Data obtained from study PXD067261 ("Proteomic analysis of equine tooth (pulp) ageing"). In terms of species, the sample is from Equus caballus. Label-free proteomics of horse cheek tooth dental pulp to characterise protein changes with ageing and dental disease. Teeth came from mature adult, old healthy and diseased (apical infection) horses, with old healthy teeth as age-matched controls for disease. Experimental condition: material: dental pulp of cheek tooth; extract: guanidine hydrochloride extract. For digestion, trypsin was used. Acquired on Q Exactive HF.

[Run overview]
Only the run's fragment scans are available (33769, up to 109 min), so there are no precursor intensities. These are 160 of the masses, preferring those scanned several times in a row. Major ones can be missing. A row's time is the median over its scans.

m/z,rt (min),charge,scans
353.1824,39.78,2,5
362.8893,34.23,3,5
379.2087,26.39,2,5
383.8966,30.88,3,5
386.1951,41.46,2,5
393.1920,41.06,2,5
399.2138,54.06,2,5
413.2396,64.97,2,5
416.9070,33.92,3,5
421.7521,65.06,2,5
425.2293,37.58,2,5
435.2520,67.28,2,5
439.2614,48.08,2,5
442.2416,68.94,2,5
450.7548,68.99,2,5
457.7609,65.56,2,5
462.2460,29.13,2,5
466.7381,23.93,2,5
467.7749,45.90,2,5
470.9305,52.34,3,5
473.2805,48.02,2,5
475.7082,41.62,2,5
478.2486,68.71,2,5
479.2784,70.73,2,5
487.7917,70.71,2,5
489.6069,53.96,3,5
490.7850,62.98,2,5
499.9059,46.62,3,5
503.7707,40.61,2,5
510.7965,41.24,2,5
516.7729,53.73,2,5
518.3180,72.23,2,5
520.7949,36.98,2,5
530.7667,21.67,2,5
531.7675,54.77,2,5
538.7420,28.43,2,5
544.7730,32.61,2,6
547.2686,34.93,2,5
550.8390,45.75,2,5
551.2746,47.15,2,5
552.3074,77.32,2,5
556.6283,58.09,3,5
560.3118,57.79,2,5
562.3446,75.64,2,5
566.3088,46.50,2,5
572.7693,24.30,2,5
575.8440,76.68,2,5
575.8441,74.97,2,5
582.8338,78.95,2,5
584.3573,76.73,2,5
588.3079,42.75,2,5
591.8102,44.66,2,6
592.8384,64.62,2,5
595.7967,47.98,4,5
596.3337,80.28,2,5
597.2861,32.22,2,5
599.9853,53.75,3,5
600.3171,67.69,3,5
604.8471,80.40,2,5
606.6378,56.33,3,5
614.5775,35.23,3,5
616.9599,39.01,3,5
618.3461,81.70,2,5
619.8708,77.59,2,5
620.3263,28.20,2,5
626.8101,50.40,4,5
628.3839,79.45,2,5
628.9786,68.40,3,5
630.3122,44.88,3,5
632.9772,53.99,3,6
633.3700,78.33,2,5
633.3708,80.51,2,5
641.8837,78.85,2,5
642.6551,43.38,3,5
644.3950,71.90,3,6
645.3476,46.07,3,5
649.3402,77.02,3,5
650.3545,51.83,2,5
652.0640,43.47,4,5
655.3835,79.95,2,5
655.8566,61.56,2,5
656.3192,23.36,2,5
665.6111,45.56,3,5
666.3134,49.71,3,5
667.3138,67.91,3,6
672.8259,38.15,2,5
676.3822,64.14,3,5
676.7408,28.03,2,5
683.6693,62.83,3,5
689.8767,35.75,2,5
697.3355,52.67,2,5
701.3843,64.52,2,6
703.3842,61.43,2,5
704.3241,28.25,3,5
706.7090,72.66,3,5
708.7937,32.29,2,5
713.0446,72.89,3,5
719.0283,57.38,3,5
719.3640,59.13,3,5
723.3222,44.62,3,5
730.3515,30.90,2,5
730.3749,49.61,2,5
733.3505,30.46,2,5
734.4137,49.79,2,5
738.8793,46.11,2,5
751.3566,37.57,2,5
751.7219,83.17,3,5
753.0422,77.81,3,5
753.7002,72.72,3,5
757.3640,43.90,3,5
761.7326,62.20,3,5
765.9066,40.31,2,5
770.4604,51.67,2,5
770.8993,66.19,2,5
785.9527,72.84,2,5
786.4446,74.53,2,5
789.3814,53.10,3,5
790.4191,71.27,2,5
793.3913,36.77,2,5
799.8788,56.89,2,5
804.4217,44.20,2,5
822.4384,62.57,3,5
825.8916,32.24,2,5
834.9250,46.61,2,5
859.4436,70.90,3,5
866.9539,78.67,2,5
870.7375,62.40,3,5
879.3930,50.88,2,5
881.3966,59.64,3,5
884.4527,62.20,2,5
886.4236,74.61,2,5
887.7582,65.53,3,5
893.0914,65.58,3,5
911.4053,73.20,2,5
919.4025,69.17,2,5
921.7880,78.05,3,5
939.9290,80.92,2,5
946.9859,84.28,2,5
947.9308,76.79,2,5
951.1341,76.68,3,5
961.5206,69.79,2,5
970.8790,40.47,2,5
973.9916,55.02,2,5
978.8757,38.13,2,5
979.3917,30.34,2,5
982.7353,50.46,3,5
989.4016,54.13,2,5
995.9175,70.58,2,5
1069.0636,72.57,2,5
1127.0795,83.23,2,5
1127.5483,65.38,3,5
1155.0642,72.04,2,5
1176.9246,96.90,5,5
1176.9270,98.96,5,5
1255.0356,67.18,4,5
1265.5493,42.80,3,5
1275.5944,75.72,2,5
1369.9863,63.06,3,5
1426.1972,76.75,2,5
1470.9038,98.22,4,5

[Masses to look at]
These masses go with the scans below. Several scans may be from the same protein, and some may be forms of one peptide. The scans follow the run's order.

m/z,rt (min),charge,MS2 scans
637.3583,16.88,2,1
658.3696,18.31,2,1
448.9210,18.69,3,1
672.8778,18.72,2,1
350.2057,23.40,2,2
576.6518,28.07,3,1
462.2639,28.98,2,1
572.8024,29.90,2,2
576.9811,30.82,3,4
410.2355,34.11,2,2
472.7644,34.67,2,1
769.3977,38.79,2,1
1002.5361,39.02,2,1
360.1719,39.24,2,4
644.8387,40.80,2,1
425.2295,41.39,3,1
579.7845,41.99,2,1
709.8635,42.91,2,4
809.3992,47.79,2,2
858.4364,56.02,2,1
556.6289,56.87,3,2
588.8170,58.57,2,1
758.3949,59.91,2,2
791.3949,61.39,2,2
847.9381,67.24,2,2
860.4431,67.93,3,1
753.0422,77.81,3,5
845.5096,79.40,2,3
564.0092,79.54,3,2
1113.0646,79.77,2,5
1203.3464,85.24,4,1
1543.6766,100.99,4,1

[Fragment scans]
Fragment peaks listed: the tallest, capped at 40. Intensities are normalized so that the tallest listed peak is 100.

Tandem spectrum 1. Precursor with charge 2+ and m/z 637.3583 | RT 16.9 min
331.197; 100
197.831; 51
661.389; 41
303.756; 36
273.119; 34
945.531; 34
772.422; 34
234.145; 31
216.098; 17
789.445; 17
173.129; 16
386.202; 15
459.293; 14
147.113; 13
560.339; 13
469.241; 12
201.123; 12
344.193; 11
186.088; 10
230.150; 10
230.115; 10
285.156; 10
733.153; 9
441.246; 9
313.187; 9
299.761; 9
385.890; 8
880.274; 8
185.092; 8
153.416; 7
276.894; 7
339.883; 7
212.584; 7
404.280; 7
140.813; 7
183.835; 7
Candidate: ISQGVQTTKPSK
Match confidence: 0.99
Alternative assignments: none
From: Immmunoglobulin lambda light chain variable region (IGL, A0A0A1E6L5)
Annotation:
* 147.113 = y1
* 234.145 = y2
* 331.197 = y3
* 459.293 = y4
* 560.339 = y5
* 661.389 = y6
* 789.445 = y7
* 945.531 = y9
* 201.123 = b2
* 386.202 = b4
* 313.187 = y3-H2O
* 772.422 = y7-NH3
* 173.129 = a2
* 185.092 = internal PS
* 186.088 = internal QG
* 216.098 = internal SQ
* 230.115 = internal QT
* 230.150 = internal TK
* 273.119 = internal SQG
* 285.156 = internal QGV

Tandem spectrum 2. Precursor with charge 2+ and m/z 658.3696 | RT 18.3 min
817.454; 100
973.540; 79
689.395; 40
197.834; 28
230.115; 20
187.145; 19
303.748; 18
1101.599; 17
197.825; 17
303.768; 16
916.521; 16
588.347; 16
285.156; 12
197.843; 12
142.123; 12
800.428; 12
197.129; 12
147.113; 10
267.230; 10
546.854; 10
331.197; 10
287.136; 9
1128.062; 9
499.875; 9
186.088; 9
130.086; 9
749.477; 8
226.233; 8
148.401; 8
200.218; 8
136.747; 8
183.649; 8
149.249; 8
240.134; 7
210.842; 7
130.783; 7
Candidate: ITQGVQTTRPSK
Match confidence: 0.99
Alternative assignments: none
From: a variant or close relative of Immmunoglobulin lambda light chain variable region (IGL, A0A0A1E6L5)
Annotation:
* 147.113 = y1
* 331.197 = y3
* 588.347 = y5
* 689.395 = y6
* 817.454 = y7
* 916.521 = y8
* 973.540 = y9
* 1101.599 = y10
* 130.086 = y1-NH3
* 800.428 = y7-NH3
* 197.129 = b2-H2O
* 187.145 = a2
* 186.088 = internal QG
* 230.115 = internal TQ
* 285.156 = internal QGV
* 287.136 = internal TQG

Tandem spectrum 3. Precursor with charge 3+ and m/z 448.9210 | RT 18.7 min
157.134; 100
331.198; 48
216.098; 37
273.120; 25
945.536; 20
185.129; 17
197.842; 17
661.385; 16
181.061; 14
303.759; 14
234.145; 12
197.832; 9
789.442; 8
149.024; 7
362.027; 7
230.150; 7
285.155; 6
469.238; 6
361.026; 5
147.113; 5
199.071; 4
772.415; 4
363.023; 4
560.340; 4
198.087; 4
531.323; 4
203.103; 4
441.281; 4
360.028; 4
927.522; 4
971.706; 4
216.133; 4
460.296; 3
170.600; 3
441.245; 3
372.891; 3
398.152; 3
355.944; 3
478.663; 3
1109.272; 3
Compared with scan 1, the neutral mass is about 71.04 Da heavier. Shared peaks include that scan's y1, y2, y3, y5, y6, y7 and y9.
Candidate: AISQGVQTTKPSK
Match confidence: 0.99
Alternative assignments: none
From: Immmunoglobulin lambda light chain variable region (IGL, A0A0A1E6L5)
Annotation:
* 147.113 = y1
* 234.145 = y2
* 331.198 = y3
* 230.150 = y4^2+
* 560.340 = y5
* 661.385 = y6
* 789.442 = y7
* 945.536 = y9
* 185.129 = b2
* 216.133 = y2-H2O
* 441.281 = y4-H2O
* 772.415 = y7-NH3
* 927.522 = y9-H2O
* 157.134 = a2
* 198.087 = internal SQ-H2O
* 203.103 = internal TT
* 216.098 = internal SQ
* 273.120 = internal SQG
* 285.155 = internal QGV

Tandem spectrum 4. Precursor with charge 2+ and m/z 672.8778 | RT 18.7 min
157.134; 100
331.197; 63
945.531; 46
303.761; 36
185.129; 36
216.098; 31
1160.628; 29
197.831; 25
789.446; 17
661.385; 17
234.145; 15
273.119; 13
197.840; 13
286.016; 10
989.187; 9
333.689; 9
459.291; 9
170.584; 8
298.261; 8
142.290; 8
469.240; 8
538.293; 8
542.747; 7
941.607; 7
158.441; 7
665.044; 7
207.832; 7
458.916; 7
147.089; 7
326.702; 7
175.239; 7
The same neutral mass as scan 3, at another charge and at about the same time. Recurring here: that scan's b2, y2, y3, y6, y7 and y9.
Candidate: AISQGVQTTKPSK
Match confidence: 0.99
Alternative assignments: none
From: Immmunoglobulin lambda light chain variable region (IGL, A0A0A1E6L5)
Annotation:
* 234.145 = y2
* 331.197 = y3
* 459.291 = y4
* 661.385 = y6
* 789.446 = y7
* 945.531 = y9
* 1160.628 = y11
* 185.129 = b2
* 538.293 = b6-H2O
* 157.134 = a2
* 216.098 = internal SQ
* 273.119 = internal SQG

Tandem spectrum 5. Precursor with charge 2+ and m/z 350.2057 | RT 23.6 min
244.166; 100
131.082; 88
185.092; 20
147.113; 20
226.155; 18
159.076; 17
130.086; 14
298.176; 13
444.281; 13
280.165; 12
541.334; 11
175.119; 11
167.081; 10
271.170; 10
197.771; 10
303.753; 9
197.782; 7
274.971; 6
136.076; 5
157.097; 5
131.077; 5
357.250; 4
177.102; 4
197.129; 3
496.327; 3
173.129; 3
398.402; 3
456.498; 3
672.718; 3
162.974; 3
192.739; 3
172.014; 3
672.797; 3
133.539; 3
Candidate: SAPSIPK
Match confidence: 0.98
Alternative assignments: none
From: Malate dehydrogenase (MDH1, A0A9L0S5Z4)
Annotation:
* 147.113 = y1
* 244.166 = y2
* 357.250 = y3
* 444.281 = y4
* 541.334 = y5
* 271.170 = y5^2+
* 159.076 = b2
* 130.086 = y1-NH3
* 226.155 = y2-H2O
* 298.176 = y6-NH3^2+
* 131.082 = a2
* 157.097 = internal PS-CO
* 167.081 = internal PS-H2O
* 185.092 = internal PS

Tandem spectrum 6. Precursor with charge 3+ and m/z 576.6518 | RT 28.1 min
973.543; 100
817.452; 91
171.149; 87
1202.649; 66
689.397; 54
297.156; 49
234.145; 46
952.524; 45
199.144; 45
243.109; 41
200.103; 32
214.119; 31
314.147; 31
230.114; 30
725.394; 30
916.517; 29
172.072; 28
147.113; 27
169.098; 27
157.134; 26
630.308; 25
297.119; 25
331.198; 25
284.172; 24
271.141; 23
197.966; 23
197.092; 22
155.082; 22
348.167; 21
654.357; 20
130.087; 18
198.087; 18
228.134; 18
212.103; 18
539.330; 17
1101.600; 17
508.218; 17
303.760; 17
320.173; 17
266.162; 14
Against scan 2, the neutral mass is about 412.21 Da heavier. Shared peaks include that scan's y1, y3, y6, y7, y8, y9 and y10.
Candidate: VNGAAITQGVQTTRPSK
Match confidence: 0.99
Alternative assignments: none
From: a variant or close relative of Immmunoglobulin lambda light chain variable region (IGL, A0A0A1E6L5)
Annotation:
* 147.113 = y1
* 234.145 = y2
* 331.198 = y3
* 689.397 = y6
* 817.452 = y7
* 916.517 = y8
* 973.543 = y9
* 1101.600 = y10
* 1202.649 = y11
* 214.119 = b2
* 271.141 = b3
* 130.087 = y1-NH3
* 197.092 = b2-NH3
* 172.072 = internal NG
* 200.103 = internal GAA
* 212.103 = internal TQ-H2O
* 228.134 = internal VQ
* 230.114 = internal TQ
* 243.109 = internal NGA
* 314.147 = internal NGAA

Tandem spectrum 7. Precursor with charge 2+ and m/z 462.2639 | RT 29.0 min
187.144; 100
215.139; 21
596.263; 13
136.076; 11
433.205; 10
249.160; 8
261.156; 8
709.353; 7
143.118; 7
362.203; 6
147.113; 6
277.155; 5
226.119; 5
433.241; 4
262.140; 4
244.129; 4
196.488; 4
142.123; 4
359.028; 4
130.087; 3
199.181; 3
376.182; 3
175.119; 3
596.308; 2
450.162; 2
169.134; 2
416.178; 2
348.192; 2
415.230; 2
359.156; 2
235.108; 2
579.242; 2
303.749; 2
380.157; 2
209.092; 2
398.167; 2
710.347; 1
Candidate: TLIYATNK
Match confidence: 0.85
Alternative assignments: TIIYATNK (0.10)
These differ only by I and L, which have the same mass.
From: a variant or close relative of Immmunoglobulin lambda light chain variable region (IGL, A0A0A1E6L5)
Annotation (top candidate):
* 147.113 = y1
* 261.156 = y2
* 362.203 = y3
* 433.241 = y4
* 596.308 = y5
* 215.139 = b2
* 130.087 = y1-NH3
* 244.129 = y2-NH3
* 415.230 = y4-H2O
* 187.144 = a2
* 235.108 = internal YA
* 249.160 = internal IY-CO
* 277.155 = internal IY
* 348.192 = internal IYA
* 136.076 = immonium Y

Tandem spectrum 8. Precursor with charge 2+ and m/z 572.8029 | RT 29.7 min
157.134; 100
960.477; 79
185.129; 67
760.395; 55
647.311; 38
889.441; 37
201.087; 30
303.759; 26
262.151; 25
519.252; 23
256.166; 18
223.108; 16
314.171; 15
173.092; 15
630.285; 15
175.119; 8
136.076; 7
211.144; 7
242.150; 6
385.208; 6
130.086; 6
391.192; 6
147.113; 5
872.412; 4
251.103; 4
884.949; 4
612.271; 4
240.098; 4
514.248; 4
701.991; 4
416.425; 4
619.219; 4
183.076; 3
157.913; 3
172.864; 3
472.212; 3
Candidate: ALAELQQESR
Match confidence: 0.99
Alternative assignments: none
From: Pentraxin-related protein PTX3 (PTX3, A0A9L0S9C2)
Annotation:
* 175.119 = y1
* 262.151 = y2
* 391.192 = y3
* 519.252 = y4
* 647.311 = y5
* 760.395 = y6
* 889.441 = y7
* 960.477 = y8
* 185.129 = b2
* 256.166 = b3
* 385.208 = b4
* 630.285 = y5-NH3
* 872.412 = y7-NH3
* 157.134 = a2
* 173.092 = internal AE-CO
* 183.076 = internal AE-H2O
* 201.087 = internal AE
* 242.150 = internal LQ
* 314.171 = internal LAE

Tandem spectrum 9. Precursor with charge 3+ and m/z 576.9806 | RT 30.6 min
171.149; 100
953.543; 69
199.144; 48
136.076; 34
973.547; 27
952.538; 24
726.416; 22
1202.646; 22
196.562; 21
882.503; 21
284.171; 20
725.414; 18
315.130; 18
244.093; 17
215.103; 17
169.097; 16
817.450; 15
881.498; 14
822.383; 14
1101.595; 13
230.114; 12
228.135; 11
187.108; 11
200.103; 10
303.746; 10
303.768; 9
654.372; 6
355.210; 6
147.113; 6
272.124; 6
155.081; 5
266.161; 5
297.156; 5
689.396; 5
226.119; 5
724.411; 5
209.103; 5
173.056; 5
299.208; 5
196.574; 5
Against scan 6, the neutral mass is about 0.99 Da heavier. Recurring here: scan 6's y1, y6, y7, y9, y10 and y11. Shifted by that mass: scan 6's b2 to 215.103, b3 to 272.124.
Candidate: VN(+0.98)GAAITQGVQTTRPSK
Match confidence: 0.98
Alternative assignments: none
From: a variant or close relative of Immmunoglobulin lambda light chain variable region (IGL, A0A0A1E6L5)
Annotation:
* 147.113 = y1
* 689.396 = y6
* 817.450 = y7
* 973.547 = y9
* 1101.595 = y10
* 1202.646 = y11
* 215.103 = b2
* 272.124 = b3
* 187.108 = a2

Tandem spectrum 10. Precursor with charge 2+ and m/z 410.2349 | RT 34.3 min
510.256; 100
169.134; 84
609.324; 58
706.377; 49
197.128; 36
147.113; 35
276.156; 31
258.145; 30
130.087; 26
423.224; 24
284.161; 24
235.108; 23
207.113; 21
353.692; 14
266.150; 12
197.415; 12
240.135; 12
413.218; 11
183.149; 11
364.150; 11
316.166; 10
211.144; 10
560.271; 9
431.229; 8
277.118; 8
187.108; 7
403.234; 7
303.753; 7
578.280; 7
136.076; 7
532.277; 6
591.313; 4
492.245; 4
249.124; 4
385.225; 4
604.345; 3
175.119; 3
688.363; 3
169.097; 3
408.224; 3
Candidate: IPVSFEK
Match confidence: 0.99
Alternative assignments: none
From: Apolipoprotein D (APOD, A0A9L0SZP4)
Annotation:
* 147.113 = y1
* 276.156 = y2
* 423.224 = y3
* 510.256 = y4
* 609.324 = y5
* 706.377 = y6
* 353.692 = y6^2+
* 211.144 = b2
* 130.087 = y1-NH3
* 258.145 = y2-H2O
* 492.245 = y4-H2O
* 591.313 = y5-H2O
* 688.363 = y6-H2O
* 183.149 = a2
* 169.097 = internal VS-H2O
* 169.134 = internal PV-CO
* 187.108 = internal VS
* 197.128 = internal PV
* 207.113 = internal SF-CO
* 235.108 = internal SF
* 249.124 = internal FE-CO
* 266.150 = internal PVS-H2O
* 277.118 = internal FE
* 284.161 = internal PVS
* 364.150 = internal SFE
* 431.229 = internal PVSF
* 560.271 = internal PVSFE

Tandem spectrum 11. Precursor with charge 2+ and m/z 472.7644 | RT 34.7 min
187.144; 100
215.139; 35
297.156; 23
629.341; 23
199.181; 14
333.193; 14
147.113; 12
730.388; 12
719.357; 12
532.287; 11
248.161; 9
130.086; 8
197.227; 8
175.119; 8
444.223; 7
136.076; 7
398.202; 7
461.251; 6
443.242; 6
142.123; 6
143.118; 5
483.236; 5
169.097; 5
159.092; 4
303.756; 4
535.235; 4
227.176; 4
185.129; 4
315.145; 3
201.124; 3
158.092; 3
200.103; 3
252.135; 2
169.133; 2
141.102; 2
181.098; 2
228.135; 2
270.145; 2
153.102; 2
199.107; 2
Candidate: TLTPAQWK
Match confidence: 0.99
Alternative assignments: none
From: Immmunoglobulin lambda light chain variable region (IGL, A0A0A1E6L5)
Annotation:
* 147.113 = y1
* 333.193 = y2
* 461.251 = y3
* 532.287 = y4
* 629.341 = y5
* 730.388 = y6
* 215.139 = b2
* 130.086 = y1-NH3
* 443.242 = y3-H2O
* 444.223 = y3-NH3
* 187.144 = a2
* 141.102 = internal PA-CO
* 169.097 = internal PA
* 181.098 = internal TP-H2O
* 199.107 = internal TP
* 200.103 = internal AQ
* 252.135 = internal TPA-H2O
* 270.145 = internal TPA
* 297.156 = internal PAQ
* 315.145 = internal QW
* 398.202 = internal TPAQ
* 483.236 = internal PAQW
* 159.092 = immonium W

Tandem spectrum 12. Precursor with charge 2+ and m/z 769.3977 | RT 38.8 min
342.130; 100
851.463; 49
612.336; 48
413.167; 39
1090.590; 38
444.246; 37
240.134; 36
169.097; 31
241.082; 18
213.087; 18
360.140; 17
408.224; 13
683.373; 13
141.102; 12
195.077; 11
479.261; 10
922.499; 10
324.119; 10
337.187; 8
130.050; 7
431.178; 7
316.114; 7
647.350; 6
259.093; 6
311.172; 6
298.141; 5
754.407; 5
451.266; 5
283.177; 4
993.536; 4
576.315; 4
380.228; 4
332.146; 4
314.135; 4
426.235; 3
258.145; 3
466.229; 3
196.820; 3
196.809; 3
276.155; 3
Candidate: PAAPAPEPEARM(+15.99)RK isolated at M+1
Match confidence: 0.35
Alternative assignments: none
Annotation:
* 169.097 = b2
* 240.134 = b3
* 337.187 = b4
* 408.224 = b5
* 141.102 = a2
* 380.228 = a5

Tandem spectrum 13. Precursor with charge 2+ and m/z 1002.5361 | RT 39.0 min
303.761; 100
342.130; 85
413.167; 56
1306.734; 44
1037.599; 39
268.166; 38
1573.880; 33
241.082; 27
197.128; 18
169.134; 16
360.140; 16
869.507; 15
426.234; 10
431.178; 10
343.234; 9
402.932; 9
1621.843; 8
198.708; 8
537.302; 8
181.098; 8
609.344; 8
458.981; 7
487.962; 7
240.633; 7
Candidate: (+42.01)-SETAPVAPTAPAPAEKTPVK
Match confidence: 0.90
Alternative assignments: none
From: a variant or close relative of H1.4 linker histone, cluster member (H1-4, A0A3Q2GXE1)
Annotation:
* 343.234 = y3
* 869.507 = y8
* 1037.599 = y10
* 1306.734 = y13
* 1573.880 = y16
* 360.140 = b3
* 431.178 = b4
* 241.082 = b2-H2O
* 342.130 = b3-H2O
* 413.167 = b4-H2O
* 169.134 = internal PV-CO
* 197.128 = internal PV
* 268.166 = internal APV
* 426.234 = internal PAEK
* 537.302 = internal PVAPTA

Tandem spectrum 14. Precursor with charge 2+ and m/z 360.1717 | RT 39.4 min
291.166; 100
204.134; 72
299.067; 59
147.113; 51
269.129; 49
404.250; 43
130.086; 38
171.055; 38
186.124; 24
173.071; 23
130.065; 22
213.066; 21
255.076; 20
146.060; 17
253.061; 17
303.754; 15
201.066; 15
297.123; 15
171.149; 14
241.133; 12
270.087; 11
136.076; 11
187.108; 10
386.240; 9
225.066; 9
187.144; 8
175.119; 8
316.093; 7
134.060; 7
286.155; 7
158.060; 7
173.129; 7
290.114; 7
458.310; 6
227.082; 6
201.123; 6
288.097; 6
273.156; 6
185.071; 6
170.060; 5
Candidate: (-17.03)-QM(+15.99)GISGK
Match confidence: 0.85
Alternative assignments: none
From: Regulating synaptic membrane exocytosis 2 (RIMS2, A0A3Q2L9G4)
Annotation:
* 147.113 = y1
* 204.134 = y2
* 291.166 = y3
* 404.250 = y4
* 316.093 = b3
* 130.086 = y1-NH3
* 186.124 = y2-H2O
* 187.108 = y2-NH3
* 273.156 = y3-H2O
* 386.240 = y4-H2O
* 299.067 = b3-NH3
* 173.129 = internal IS-CO
* 201.123 = internal IS

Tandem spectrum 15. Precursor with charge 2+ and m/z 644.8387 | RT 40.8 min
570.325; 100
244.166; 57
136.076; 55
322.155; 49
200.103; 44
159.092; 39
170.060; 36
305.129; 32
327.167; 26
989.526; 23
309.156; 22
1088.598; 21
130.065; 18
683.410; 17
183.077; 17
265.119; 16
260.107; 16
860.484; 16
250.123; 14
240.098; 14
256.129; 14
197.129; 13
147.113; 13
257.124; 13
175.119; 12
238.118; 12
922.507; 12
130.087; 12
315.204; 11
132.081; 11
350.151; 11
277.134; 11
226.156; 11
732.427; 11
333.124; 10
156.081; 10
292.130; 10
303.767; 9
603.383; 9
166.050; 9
Candidate: WYQQIPGTAPK
Match confidence: 0.90
Alternative assignments: WYQQLPGTAPK (0.10)
These differ only by I and L, which have the same mass.
From: Immmunoglobulin lambda light chain variable region (IGL, A0A0A1E6L5)
Annotation (top candidate):
* 147.113 = y1
* 244.166 = y2
* 315.204 = y3
* 570.325 = y6
* 683.410 = y7
* 350.151 = b2
* 130.087 = y1-NH3
* 226.156 = y2-H2O
* 922.507 = y9-NH3
* 322.155 = a2
* 238.118 = internal PGT-H2O
* 256.129 = internal PGT
* 257.124 = internal QQ
* 292.130 = internal YQ
* 327.167 = internal PGTA
* 136.076 = immonium Y
* 159.092 = immonium W

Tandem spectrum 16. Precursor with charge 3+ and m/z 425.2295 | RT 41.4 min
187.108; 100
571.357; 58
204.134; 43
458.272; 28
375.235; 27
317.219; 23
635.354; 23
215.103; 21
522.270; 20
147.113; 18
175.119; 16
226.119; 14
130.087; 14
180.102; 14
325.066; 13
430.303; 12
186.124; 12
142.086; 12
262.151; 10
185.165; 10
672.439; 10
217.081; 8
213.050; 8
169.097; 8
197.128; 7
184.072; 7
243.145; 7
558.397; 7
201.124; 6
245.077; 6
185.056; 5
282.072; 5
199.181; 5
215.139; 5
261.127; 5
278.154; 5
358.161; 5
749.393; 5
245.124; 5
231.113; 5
Candidate: IMHSLGLM(+15.99)LSR
Match confidence: 0.90
Alternative assignments: none
From: Tetratricopeptide repeat domain 7A (TTC7A, A0A9L0SPT5)
Annotation:
* 175.119 = y1
* 262.151 = y2
* 375.235 = y3
* 522.270 = y4
* 635.354 = y5
* 245.124 = y2-NH3
* 458.272 = y4-CH4SO
* 571.357 = y5-CH4SO

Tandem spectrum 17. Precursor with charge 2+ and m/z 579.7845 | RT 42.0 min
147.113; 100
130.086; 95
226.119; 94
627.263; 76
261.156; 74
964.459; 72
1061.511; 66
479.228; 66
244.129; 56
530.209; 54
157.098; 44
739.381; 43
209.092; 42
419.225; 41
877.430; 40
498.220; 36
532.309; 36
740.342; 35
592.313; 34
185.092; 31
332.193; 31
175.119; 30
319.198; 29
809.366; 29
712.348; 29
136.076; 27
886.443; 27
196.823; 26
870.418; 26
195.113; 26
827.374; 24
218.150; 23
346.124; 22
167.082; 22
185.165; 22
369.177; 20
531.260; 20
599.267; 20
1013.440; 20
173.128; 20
Candidate: PPSSEELSANK
Match confidence: 0.99
Alternative assignments: none
From: Immmunoglobulin lambda light chain variable region (IGL, A0A0A1E6L5)
Annotation:
* 147.113 = y1
* 261.156 = y2
* 332.193 = y3
* 419.225 = y4
* 532.309 = y5
* 877.430 = y8
* 964.459 = y9
* 1061.511 = y10
* 531.260 = y10^2+
* 195.113 = b2
* 369.177 = b4
* 498.220 = b5
* 627.263 = b6
* 740.342 = b7
* 827.374 = b8
* 130.086 = y1-NH3
* 244.129 = y2-NH3
* 809.366 = b8-H2O
* 599.267 = a6
* 712.348 = a7
* 157.098 = internal PS-CO
* 167.082 = internal PS-H2O
* 185.092 = internal PS
* 346.124 = internal SEE
* 530.209 = internal PSSEE

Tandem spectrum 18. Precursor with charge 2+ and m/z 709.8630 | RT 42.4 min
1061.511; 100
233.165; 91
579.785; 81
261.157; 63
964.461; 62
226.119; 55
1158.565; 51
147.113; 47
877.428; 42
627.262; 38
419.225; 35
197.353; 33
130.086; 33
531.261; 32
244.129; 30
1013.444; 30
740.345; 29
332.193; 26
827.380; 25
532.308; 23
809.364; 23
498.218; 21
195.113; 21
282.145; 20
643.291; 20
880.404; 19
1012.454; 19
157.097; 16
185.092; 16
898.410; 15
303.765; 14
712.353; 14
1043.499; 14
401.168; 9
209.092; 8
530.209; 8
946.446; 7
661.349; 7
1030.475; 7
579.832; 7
Relative to scan 17, this peptide measures about 260.16 Da heavier. The peaks in common include that scan's y1, y3, y4, y5, y8, y9, y10 and y10^2+.
Candidate: LFPPSSEELSANK
Match confidence: 0.99
Alternative assignments: none
From: Immmunoglobulin lambda light chain variable region (IGL, A0A0A1E6L5)
Annotation:
* 147.113 = y1
* 332.193 = y3
* 419.225 = y4
* 532.308 = y5
* 661.349 = y6
* 877.428 = y8
* 964.461 = y9
* 1061.511 = y10
* 531.261 = y10^2+
* 579.785 = y11^2+
* 261.157 = b2
* 1158.565 = b11
* 130.086 = y1-NH3
* 244.129 = y2-NH3
* 946.446 = y9-H2O
* 1043.499 = y10-H2O
* 233.165 = a2
* 157.097 = internal PS-CO
* 185.092 = internal PS
* 195.113 = internal PP
* 282.145 = internal PPS
* 401.168 = internal PSSE
* 498.218 = internal PPSSE
* 530.209 = internal PSSEE
* 627.262 = internal PPSSEE
* 643.291 = internal PSSEEL

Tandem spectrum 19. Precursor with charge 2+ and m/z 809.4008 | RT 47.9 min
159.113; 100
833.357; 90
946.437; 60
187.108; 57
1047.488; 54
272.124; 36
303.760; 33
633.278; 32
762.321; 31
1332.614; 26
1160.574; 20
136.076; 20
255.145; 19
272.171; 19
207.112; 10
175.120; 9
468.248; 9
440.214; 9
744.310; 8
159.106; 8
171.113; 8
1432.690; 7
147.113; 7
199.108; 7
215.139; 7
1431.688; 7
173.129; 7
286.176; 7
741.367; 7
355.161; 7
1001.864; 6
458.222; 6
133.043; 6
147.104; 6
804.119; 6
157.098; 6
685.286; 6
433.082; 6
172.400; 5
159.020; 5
Candidate: SVVGDLTIAESNC(+57.02)PR
Match confidence: 0.99
Alternative assignments: none
From: Collagen alpha-3(VI) chain (COL6A3, A0A5F5PTP6)
Annotation:
* 175.120 = y1
* 272.171 = y2
* 633.278 = y5
* 762.321 = y6
* 833.357 = y7
* 946.437 = y8
* 1047.488 = y9
* 1160.574 = y10
* 1332.614 = y12
* 1431.688 = y13
* 187.108 = b2
* 286.176 = b3
* 458.222 = b5
* 255.145 = y2-NH3
* 744.310 = y6-H2O
* 440.214 = b5-H2O
* 159.113 = a2
* 157.098 = internal VG
* 215.139 = internal LT
* 272.124 = internal VGD
* 133.043 = immonium C(cam)
* 1432.690 = y13 iso1

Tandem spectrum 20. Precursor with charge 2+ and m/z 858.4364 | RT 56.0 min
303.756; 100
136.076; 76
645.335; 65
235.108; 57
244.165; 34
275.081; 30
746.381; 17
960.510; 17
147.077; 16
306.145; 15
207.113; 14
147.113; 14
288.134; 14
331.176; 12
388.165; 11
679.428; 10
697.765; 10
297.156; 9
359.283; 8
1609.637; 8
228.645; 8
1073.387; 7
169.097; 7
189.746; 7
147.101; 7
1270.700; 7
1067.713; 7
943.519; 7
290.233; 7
Candidate: YAASSYLTLTPAQW(+15.99)K
Match confidence: 0.20
Alternative assignments: YAASSYLTLTP(+15.99)AQWK (0.15)
Positional isomers that this scan does not fully resolve.
From: Immmunoglobulin lambda light chain variable region (IGL, A0A0A1E6L5), if the peptide is right
Annotation (top candidate):
* 147.113 = y1
* 645.335 = y5
* 746.381 = y6
* 960.510 = y8
* 235.108 = b2
* 306.145 = b3
* 331.176 = y2-H2O
* 288.134 = b3-H2O
* 207.113 = a2
* 169.097 = internal PA
* 297.156 = internal PAQ
* 136.076 = immonium Y

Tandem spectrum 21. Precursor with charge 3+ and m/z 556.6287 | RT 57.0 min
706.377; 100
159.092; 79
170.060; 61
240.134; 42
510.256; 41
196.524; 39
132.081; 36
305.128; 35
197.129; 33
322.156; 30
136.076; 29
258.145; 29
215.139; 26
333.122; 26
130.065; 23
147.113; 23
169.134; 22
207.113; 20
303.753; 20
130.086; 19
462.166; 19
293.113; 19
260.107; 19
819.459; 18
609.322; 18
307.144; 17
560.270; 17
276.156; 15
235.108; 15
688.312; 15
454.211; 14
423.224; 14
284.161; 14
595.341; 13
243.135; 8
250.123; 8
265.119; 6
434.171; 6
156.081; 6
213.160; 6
Compared with scan 10, this peptide measures about 848.41 Da heavier. The peaks in common include scan 10's y1, y2, y3, y4, y5 and y6.
Candidate: WYEIEKIPVSFEK
Match confidence: 0.99
Alternative assignments: none
From: Apolipoprotein D (APOD, A0A9L0SZP4)
Annotation:
* 147.113 = y1
* 276.156 = y2
* 423.224 = y3
* 510.256 = y4
* 609.322 = y5
* 706.377 = y6
* 819.459 = y7
* 595.341 = y10^2+
* 130.086 = y1-NH3
* 258.145 = y2-H2O
* 322.156 = a2
* 169.134 = internal PV-CO
* 197.129 = internal PV
* 207.113 = internal SF-CO
* 215.139 = internal EI-CO
* 235.108 = internal SF
* 243.135 = internal EI
* 265.119 = internal YE-CO
* 284.161 = internal PVS
* 293.113 = internal YE
* 560.270 = internal PVSFE
* 136.076 = immonium Y
* 159.092 = immonium W

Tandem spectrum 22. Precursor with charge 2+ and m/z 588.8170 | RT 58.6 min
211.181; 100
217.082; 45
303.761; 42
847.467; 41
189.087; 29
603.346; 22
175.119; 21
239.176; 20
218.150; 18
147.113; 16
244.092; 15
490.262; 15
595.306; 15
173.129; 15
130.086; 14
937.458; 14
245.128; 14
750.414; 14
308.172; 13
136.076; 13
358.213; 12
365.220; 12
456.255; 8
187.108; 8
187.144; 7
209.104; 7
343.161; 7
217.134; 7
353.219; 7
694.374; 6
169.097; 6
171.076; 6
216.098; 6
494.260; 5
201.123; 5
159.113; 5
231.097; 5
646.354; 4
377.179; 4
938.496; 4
Candidate: SEIPFLISDR
Match confidence: 0.99
Alternative assignments: none
From: Desmoglein 2 (DSG2, A0A3Q2ICB7)
Annotation:
* 175.119 = y1
* 377.179 = y3
* 490.262 = y4
* 603.346 = y5
* 750.414 = y6
* 847.467 = y7
* 217.082 = b2
* 189.087 = a2
* 358.213 = internal IPF

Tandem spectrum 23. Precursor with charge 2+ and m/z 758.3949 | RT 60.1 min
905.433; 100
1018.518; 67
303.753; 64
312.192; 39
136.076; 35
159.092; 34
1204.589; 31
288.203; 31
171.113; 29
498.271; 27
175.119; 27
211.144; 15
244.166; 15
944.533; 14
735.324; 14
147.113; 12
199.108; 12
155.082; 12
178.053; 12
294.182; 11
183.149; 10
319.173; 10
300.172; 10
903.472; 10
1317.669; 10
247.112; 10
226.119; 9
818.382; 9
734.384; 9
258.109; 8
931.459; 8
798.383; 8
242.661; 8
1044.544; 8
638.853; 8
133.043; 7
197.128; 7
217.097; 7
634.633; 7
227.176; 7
Candidate: TPLWIGLASEEGSR
Match confidence: 0.99
Alternative assignments: none
From: C-type mannose receptor 2 (MRC2, F6SEM5)
Annotation:
* 175.119 = y1
* 319.173 = y3
* 735.324 = y7
* 905.433 = y9
* 1018.518 = y10
* 1204.589 = y11
* 1317.669 = y12
* 199.108 = b2
* 312.192 = b3
* 498.271 = b4
* 294.182 = b3-H2O
* 171.113 = a2
* 183.149 = internal PL-CO
* 211.144 = internal PL
* 300.172 = internal LW
* 159.092 = immonium W

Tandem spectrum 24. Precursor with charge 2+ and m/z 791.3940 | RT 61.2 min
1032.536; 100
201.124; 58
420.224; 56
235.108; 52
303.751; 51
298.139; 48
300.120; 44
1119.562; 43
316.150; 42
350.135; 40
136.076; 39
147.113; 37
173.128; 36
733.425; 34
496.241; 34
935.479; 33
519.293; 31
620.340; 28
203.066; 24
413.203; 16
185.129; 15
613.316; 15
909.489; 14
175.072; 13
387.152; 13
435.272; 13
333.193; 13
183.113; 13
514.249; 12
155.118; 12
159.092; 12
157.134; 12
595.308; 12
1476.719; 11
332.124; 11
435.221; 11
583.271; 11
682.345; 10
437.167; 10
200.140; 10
Candidate: ISDFSPSDLTVSWK
Match confidence: 0.99
Alternative assignments: none
From: Immmunoglobulin lambda light chain variable region (IGL, A0A0A1E6L5)
Annotation:
* 147.113 = y1
* 333.193 = y2
* 420.224 = y3
* 519.293 = y4
* 620.340 = y5
* 733.425 = y6
* 935.479 = y8
* 1032.536 = y9
* 1119.562 = y10
* 201.124 = b2
* 316.150 = b3
* 183.113 = b2-H2O
* 298.139 = b3-H2O
* 173.128 = a2
* 175.072 = internal SD-CO
* 203.066 = internal SD
* 235.108 = internal FS
* 300.120 = internal PSD
* 332.124 = internal SDF-H2O
* 350.135 = internal SDF
* 387.152 = internal SPSD
* 413.203 = internal PSDL
* 437.167 = internal SDFS
* 514.249 = internal PSDLT
* 613.316 = internal PSDLTV
* 159.092 = immonium W

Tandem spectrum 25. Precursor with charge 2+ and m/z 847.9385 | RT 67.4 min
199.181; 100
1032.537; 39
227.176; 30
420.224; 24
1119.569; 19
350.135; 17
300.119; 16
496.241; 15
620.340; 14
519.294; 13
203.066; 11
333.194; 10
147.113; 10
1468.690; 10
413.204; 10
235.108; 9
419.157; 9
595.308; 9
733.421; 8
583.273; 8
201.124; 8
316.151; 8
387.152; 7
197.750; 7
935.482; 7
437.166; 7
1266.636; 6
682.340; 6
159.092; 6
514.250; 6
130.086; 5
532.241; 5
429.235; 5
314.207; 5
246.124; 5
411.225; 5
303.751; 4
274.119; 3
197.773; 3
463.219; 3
Compared with scan 24, the neutral mass is about 113.09 Da heavier. Recurring here: scan 24's y2, y3, y4, y5, y6, y8, y9 and y10. Moved by the same mass: that scan's b2 to 314.207 (b3 here), b3 to 429.235 (b4 here).
Candidate: LISDFSPSDLTVSWK
Match confidence: 0.99
Alternative assignments: none
From: Immmunoglobulin lambda light chain variable region (IGL, A0A0A1E6L5)
Annotation:
* 147.113 = y1
* 333.194 = y2
* 420.224 = y3
* 519.294 = y4
* 620.340 = y5
* 733.421 = y6
* 935.482 = y8
* 1032.537 = y9
* 1119.569 = y10
* 1266.636 = y11
* 1468.690 = y13
* 227.176 = b2
* 314.207 = b3
* 429.235 = b4
* 130.086 = y1-NH3
* 411.225 = b4-H2O
* 199.181 = a2
* 201.124 = internal IS
* 203.066 = internal SD
* 235.108 = internal FS
* 246.124 = internal SW-CO
* 274.119 = internal SW
* 300.119 = internal PSD
* 316.151 = internal ISD
* 350.135 = internal SDF
* 387.152 = internal SPSD
* 413.204 = internal PSDL
* 437.166 = internal SDFS
* 463.219 = internal ISDF
* 514.250 = internal PSDLT
* 159.092 = immonium W

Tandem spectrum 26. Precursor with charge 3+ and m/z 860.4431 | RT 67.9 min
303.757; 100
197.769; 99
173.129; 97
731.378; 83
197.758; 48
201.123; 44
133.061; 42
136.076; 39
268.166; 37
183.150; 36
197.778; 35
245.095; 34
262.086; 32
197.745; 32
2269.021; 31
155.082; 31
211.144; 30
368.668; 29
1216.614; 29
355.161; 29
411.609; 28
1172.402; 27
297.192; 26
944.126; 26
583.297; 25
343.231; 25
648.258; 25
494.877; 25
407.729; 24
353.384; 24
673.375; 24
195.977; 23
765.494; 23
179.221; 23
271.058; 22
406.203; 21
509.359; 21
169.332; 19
Candidate: unidentified

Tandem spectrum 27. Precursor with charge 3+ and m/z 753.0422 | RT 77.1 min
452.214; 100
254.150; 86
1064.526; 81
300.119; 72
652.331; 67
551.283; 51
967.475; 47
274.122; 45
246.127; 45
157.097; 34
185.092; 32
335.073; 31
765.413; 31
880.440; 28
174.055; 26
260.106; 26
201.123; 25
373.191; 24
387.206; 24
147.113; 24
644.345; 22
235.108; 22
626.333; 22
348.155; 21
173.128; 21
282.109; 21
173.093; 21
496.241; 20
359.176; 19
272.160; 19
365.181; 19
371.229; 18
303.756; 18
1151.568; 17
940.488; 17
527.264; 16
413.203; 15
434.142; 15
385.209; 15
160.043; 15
Candidate: ATVVC(+57.02)LISDFSPSDLTVSW(+31.99)K
Match confidence: 0.90
Alternative assignments: none
From: Immmunoglobulin lambda light chain variable region (IGL, A0A0A1E6L5)
Annotation:
* 147.113 = y1
* 365.181 = y2
* 452.214 = y3
* 551.283 = y4
* 652.331 = y5
* 765.413 = y6
* 880.440 = y7
* 967.475 = y8
* 1064.526 = y9
* 1151.568 = y10
* 173.093 = b2
* 272.160 = b3
* 371.229 = b4
* 644.345 = b6
* 348.155 = y2-NH3
* 254.150 = b3-H2O
* 626.333 = b6-H2O
* 157.097 = internal SP-CO
* 173.128 = internal TV-CO
* 185.092 = internal SP
* 201.123 = internal TV
* 235.108 = internal FS
* 246.127 = internal C(+57.02)L-CO
* 260.106 = internal VC(+57.02)
* 274.122 = internal C(+57.02)L
* 282.109 = internal PSD-H2O
* 300.119 = internal PSD
* 359.176 = internal VVC(+57.02)
* 373.191 = internal VC(+57.02)L
* 387.206 = internal C(+57.02)LI
* 413.203 = internal PSDL

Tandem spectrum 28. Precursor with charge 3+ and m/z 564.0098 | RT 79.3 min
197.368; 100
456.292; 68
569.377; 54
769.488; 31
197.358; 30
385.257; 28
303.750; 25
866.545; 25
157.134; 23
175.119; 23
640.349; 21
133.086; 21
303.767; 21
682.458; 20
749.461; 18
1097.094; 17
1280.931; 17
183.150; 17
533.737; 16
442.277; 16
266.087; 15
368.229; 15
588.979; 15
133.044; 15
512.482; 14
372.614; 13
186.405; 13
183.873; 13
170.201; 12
Candidate: IAPLQGMLPSLLAPLR
Match confidence: 0.90
Alternative assignments: none
From: Collagen alpha-3(VI) chain (COL6A3, A0A5F5PTP6)
Annotation:
* 175.119 = y1
* 385.257 = y3
* 456.292 = y4
* 569.377 = y5
* 682.458 = y6
* 769.488 = y7
* 866.545 = y8
* 368.229 = y3-NH3
* 157.134 = a2
* 640.349 = internal PLQGML

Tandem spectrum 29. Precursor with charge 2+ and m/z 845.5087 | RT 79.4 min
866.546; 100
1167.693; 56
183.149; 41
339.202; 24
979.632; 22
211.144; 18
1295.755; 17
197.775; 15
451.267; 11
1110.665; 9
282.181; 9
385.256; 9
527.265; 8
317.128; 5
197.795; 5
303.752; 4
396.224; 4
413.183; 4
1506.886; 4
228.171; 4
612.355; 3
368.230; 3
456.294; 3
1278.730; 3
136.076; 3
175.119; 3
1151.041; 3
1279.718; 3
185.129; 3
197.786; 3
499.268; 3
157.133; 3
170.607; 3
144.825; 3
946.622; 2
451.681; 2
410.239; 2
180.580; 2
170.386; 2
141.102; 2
Same neutral mass as scan 28, in a different charge state and at about the same time. Recurring here: that scan's y1, y3, y4 and y8.
Candidate: IAPLQGMLPSLLAPLR
Match confidence: 0.99
Alternative assignments: none
From: Collagen alpha-3(VI) chain (COL6A3, A0A5F5PTP6)
Annotation:
* 175.119 = y1
* 385.256 = y3
* 456.294 = y4
* 866.546 = y8
* 979.632 = y9
* 1110.665 = y10
* 1167.693 = y11
* 1295.755 = y12
* 185.129 = b2
* 282.181 = b3
* 368.230 = y3-NH3
* 1278.730 = y12-NH3
* 157.133 = a2
* 183.149 = internal PL-CO
* 211.144 = internal PL
* 317.128 = internal QGM
* 339.202 = internal PLQ
* 396.224 = internal PLQG
* 410.239 = internal APLQ
* 527.265 = internal PLQGM

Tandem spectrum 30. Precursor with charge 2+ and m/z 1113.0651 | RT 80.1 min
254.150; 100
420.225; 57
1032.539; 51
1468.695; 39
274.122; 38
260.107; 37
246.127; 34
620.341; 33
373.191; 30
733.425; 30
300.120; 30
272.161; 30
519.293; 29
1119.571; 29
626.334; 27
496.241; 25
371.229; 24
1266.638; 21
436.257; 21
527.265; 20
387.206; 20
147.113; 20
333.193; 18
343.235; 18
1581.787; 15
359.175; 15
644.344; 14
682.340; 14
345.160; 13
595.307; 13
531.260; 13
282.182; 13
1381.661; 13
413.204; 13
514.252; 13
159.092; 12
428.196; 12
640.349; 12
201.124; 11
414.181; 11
Relative to scan 27, this peptide measures about 31.99 Da lighter. Shared peaks include scan 27's b3, b4, b6 and y1. Shifted by that mass: that scan's y2 to 333.193, y3 to 420.225, y4 to 519.293, y5 to 620.341, y6 to 733.425.
Candidate: ATVVC(+57.02)LISDFSPSDLTVSWK
Match confidence: 0.99
Alternative assignments: none
From: Immmunoglobulin lambda light chain variable region (IGL, A0A0A1E6L5)
Annotation:
* 147.113 = y1
* 333.193 = y2
* 420.225 = y3
* 519.293 = y4
* 620.341 = y5
* 733.425 = y6
* 1032.539 = y9
* 1119.571 = y10
* 1266.638 = y11
* 1381.661 = y12
* 1468.695 = y13
* 1581.787 = y14
* 272.161 = b3
* 371.229 = b4
* 531.260 = b5
* 644.344 = b6
* 254.150 = b3-H2O
* 626.334 = b6-H2O
* 343.235 = a4
* 201.124 = internal TV
* 246.127 = internal C(+57.02)L-CO
* 260.107 = internal VC(+57.02)
* 274.122 = internal C(+57.02)L
* 300.120 = internal PSD
* 359.175 = internal VVC(+57.02)
* 373.191 = internal VC(+57.02)L
* 387.206 = internal C(+57.02)LI
* 413.204 = internal PSDL
* 514.252 = internal PSDLT
* 159.092 = immonium W

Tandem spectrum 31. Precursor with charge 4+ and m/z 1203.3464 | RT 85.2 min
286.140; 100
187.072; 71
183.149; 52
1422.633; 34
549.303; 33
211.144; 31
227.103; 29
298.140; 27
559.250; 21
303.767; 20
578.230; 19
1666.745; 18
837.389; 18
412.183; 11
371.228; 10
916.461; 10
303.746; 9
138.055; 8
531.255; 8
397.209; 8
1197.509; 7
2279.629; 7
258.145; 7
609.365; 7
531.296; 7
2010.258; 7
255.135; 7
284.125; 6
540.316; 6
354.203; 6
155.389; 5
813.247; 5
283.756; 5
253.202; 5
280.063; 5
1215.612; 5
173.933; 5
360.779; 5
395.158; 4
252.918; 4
Candidate: no reliable match

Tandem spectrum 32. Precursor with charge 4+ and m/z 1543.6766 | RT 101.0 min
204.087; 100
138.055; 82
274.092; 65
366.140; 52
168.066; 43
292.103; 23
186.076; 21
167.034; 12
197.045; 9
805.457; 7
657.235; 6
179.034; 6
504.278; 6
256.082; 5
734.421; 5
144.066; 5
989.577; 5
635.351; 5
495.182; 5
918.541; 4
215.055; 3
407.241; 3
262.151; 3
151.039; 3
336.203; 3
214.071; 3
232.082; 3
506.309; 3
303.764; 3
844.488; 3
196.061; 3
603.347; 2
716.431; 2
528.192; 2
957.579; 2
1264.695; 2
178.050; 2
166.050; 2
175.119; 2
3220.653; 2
Candidate: none found

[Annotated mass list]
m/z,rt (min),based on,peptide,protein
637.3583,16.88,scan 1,ISQGVQTTKPSK,IGL
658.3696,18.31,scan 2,ITQGVQTTRPSK,a variant or close relative of IGL
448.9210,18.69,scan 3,AISQGVQTTKPSK,IGL
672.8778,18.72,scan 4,AISQGVQTTKPSK,IGL
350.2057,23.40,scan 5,SAPSIPK,MDH1
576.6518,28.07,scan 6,VNGAAITQGVQTTRPSK,a variant or close relative of IGL
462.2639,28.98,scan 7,TLIYATNK,a variant or close relative of IGL
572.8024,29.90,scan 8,ALAELQQESR,PTX3
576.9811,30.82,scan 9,VN(+0.98)GAAITQGVQTTRPSK,a variant or close relative of IGL
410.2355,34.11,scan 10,IPVSFEK,APOD
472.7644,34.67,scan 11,TLTPAQWK,IGL
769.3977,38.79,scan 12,PAAPAPEPEARM(+15.99)RK isolated at M+1 (only a guess),-
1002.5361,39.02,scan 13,(+42.01)-SETAPVAPTAPAPAEKTPVK,a variant or close relative of H1-4
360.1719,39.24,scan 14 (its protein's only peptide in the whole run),(-17.03)-QM(+15.99)GISGK,RIMS2 (rests on one peptide)
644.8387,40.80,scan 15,WYQQIPGTAPK,IGL
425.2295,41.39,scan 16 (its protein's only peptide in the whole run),IMHSLGLM(+15.99)LSR,TTC7A (rests on one peptide)
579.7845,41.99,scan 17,PPSSEELSANK,IGL
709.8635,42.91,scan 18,LFPPSSEELSANK,IGL
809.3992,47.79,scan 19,SVVGDLTIAESNC(+57.02)PR,COL6A3
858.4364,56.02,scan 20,YAASSYLTLTPAQW(+15.99)K (only a guess),"IGL, if the peptide is right"
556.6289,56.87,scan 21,WYEIEKIPVSFEK,APOD
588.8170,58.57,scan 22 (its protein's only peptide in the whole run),SEIPFLISDR,DSG2 (rests on one peptide)
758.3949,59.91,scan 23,TPLWIGLASEEGSR,MRC2
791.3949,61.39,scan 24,ISDFSPSDLTVSWK,IGL
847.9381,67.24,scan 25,LISDFSPSDLTVSWK,IGL
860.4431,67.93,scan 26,unassigned,-
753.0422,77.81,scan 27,ATVVC(+57.02)LISDFSPSDLTVSW(+31.99)K,IGL
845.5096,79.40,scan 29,IAPLQGMLPSLLAPLR,COL6A3
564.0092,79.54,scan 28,IAPLQGMLPSLLAPLR,COL6A3
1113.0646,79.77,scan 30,ATVVC(+57.02)LISDFSPSDLTVSWK,IGL
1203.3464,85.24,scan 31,unassigned,-
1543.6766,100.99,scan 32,unassigned,-

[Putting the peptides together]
- Scans 1, 2, 3, 4, 6, 7, 9, 11, 15, 17, 18, 24, 25, 27 and 30: 12 peptides of Immmunoglobulin lambda light chain variable region (IGL, A0A0A1E6L5) or of its close relatives. Scan 20 may belong here too.
- Scans 10 and 21: 2 peptides of Apolipoprotein D (APOD, A0A9L0SZP4). These scans cover residues 144-156 of its 287 residues.
- Scans 19, 28 and 29: 2 peptides of Collagen alpha-3(VI) chain (COL6A3, A0A5F5PTP6). These scans cover residues 716-731 and 2533-2547 of its 3273 residues.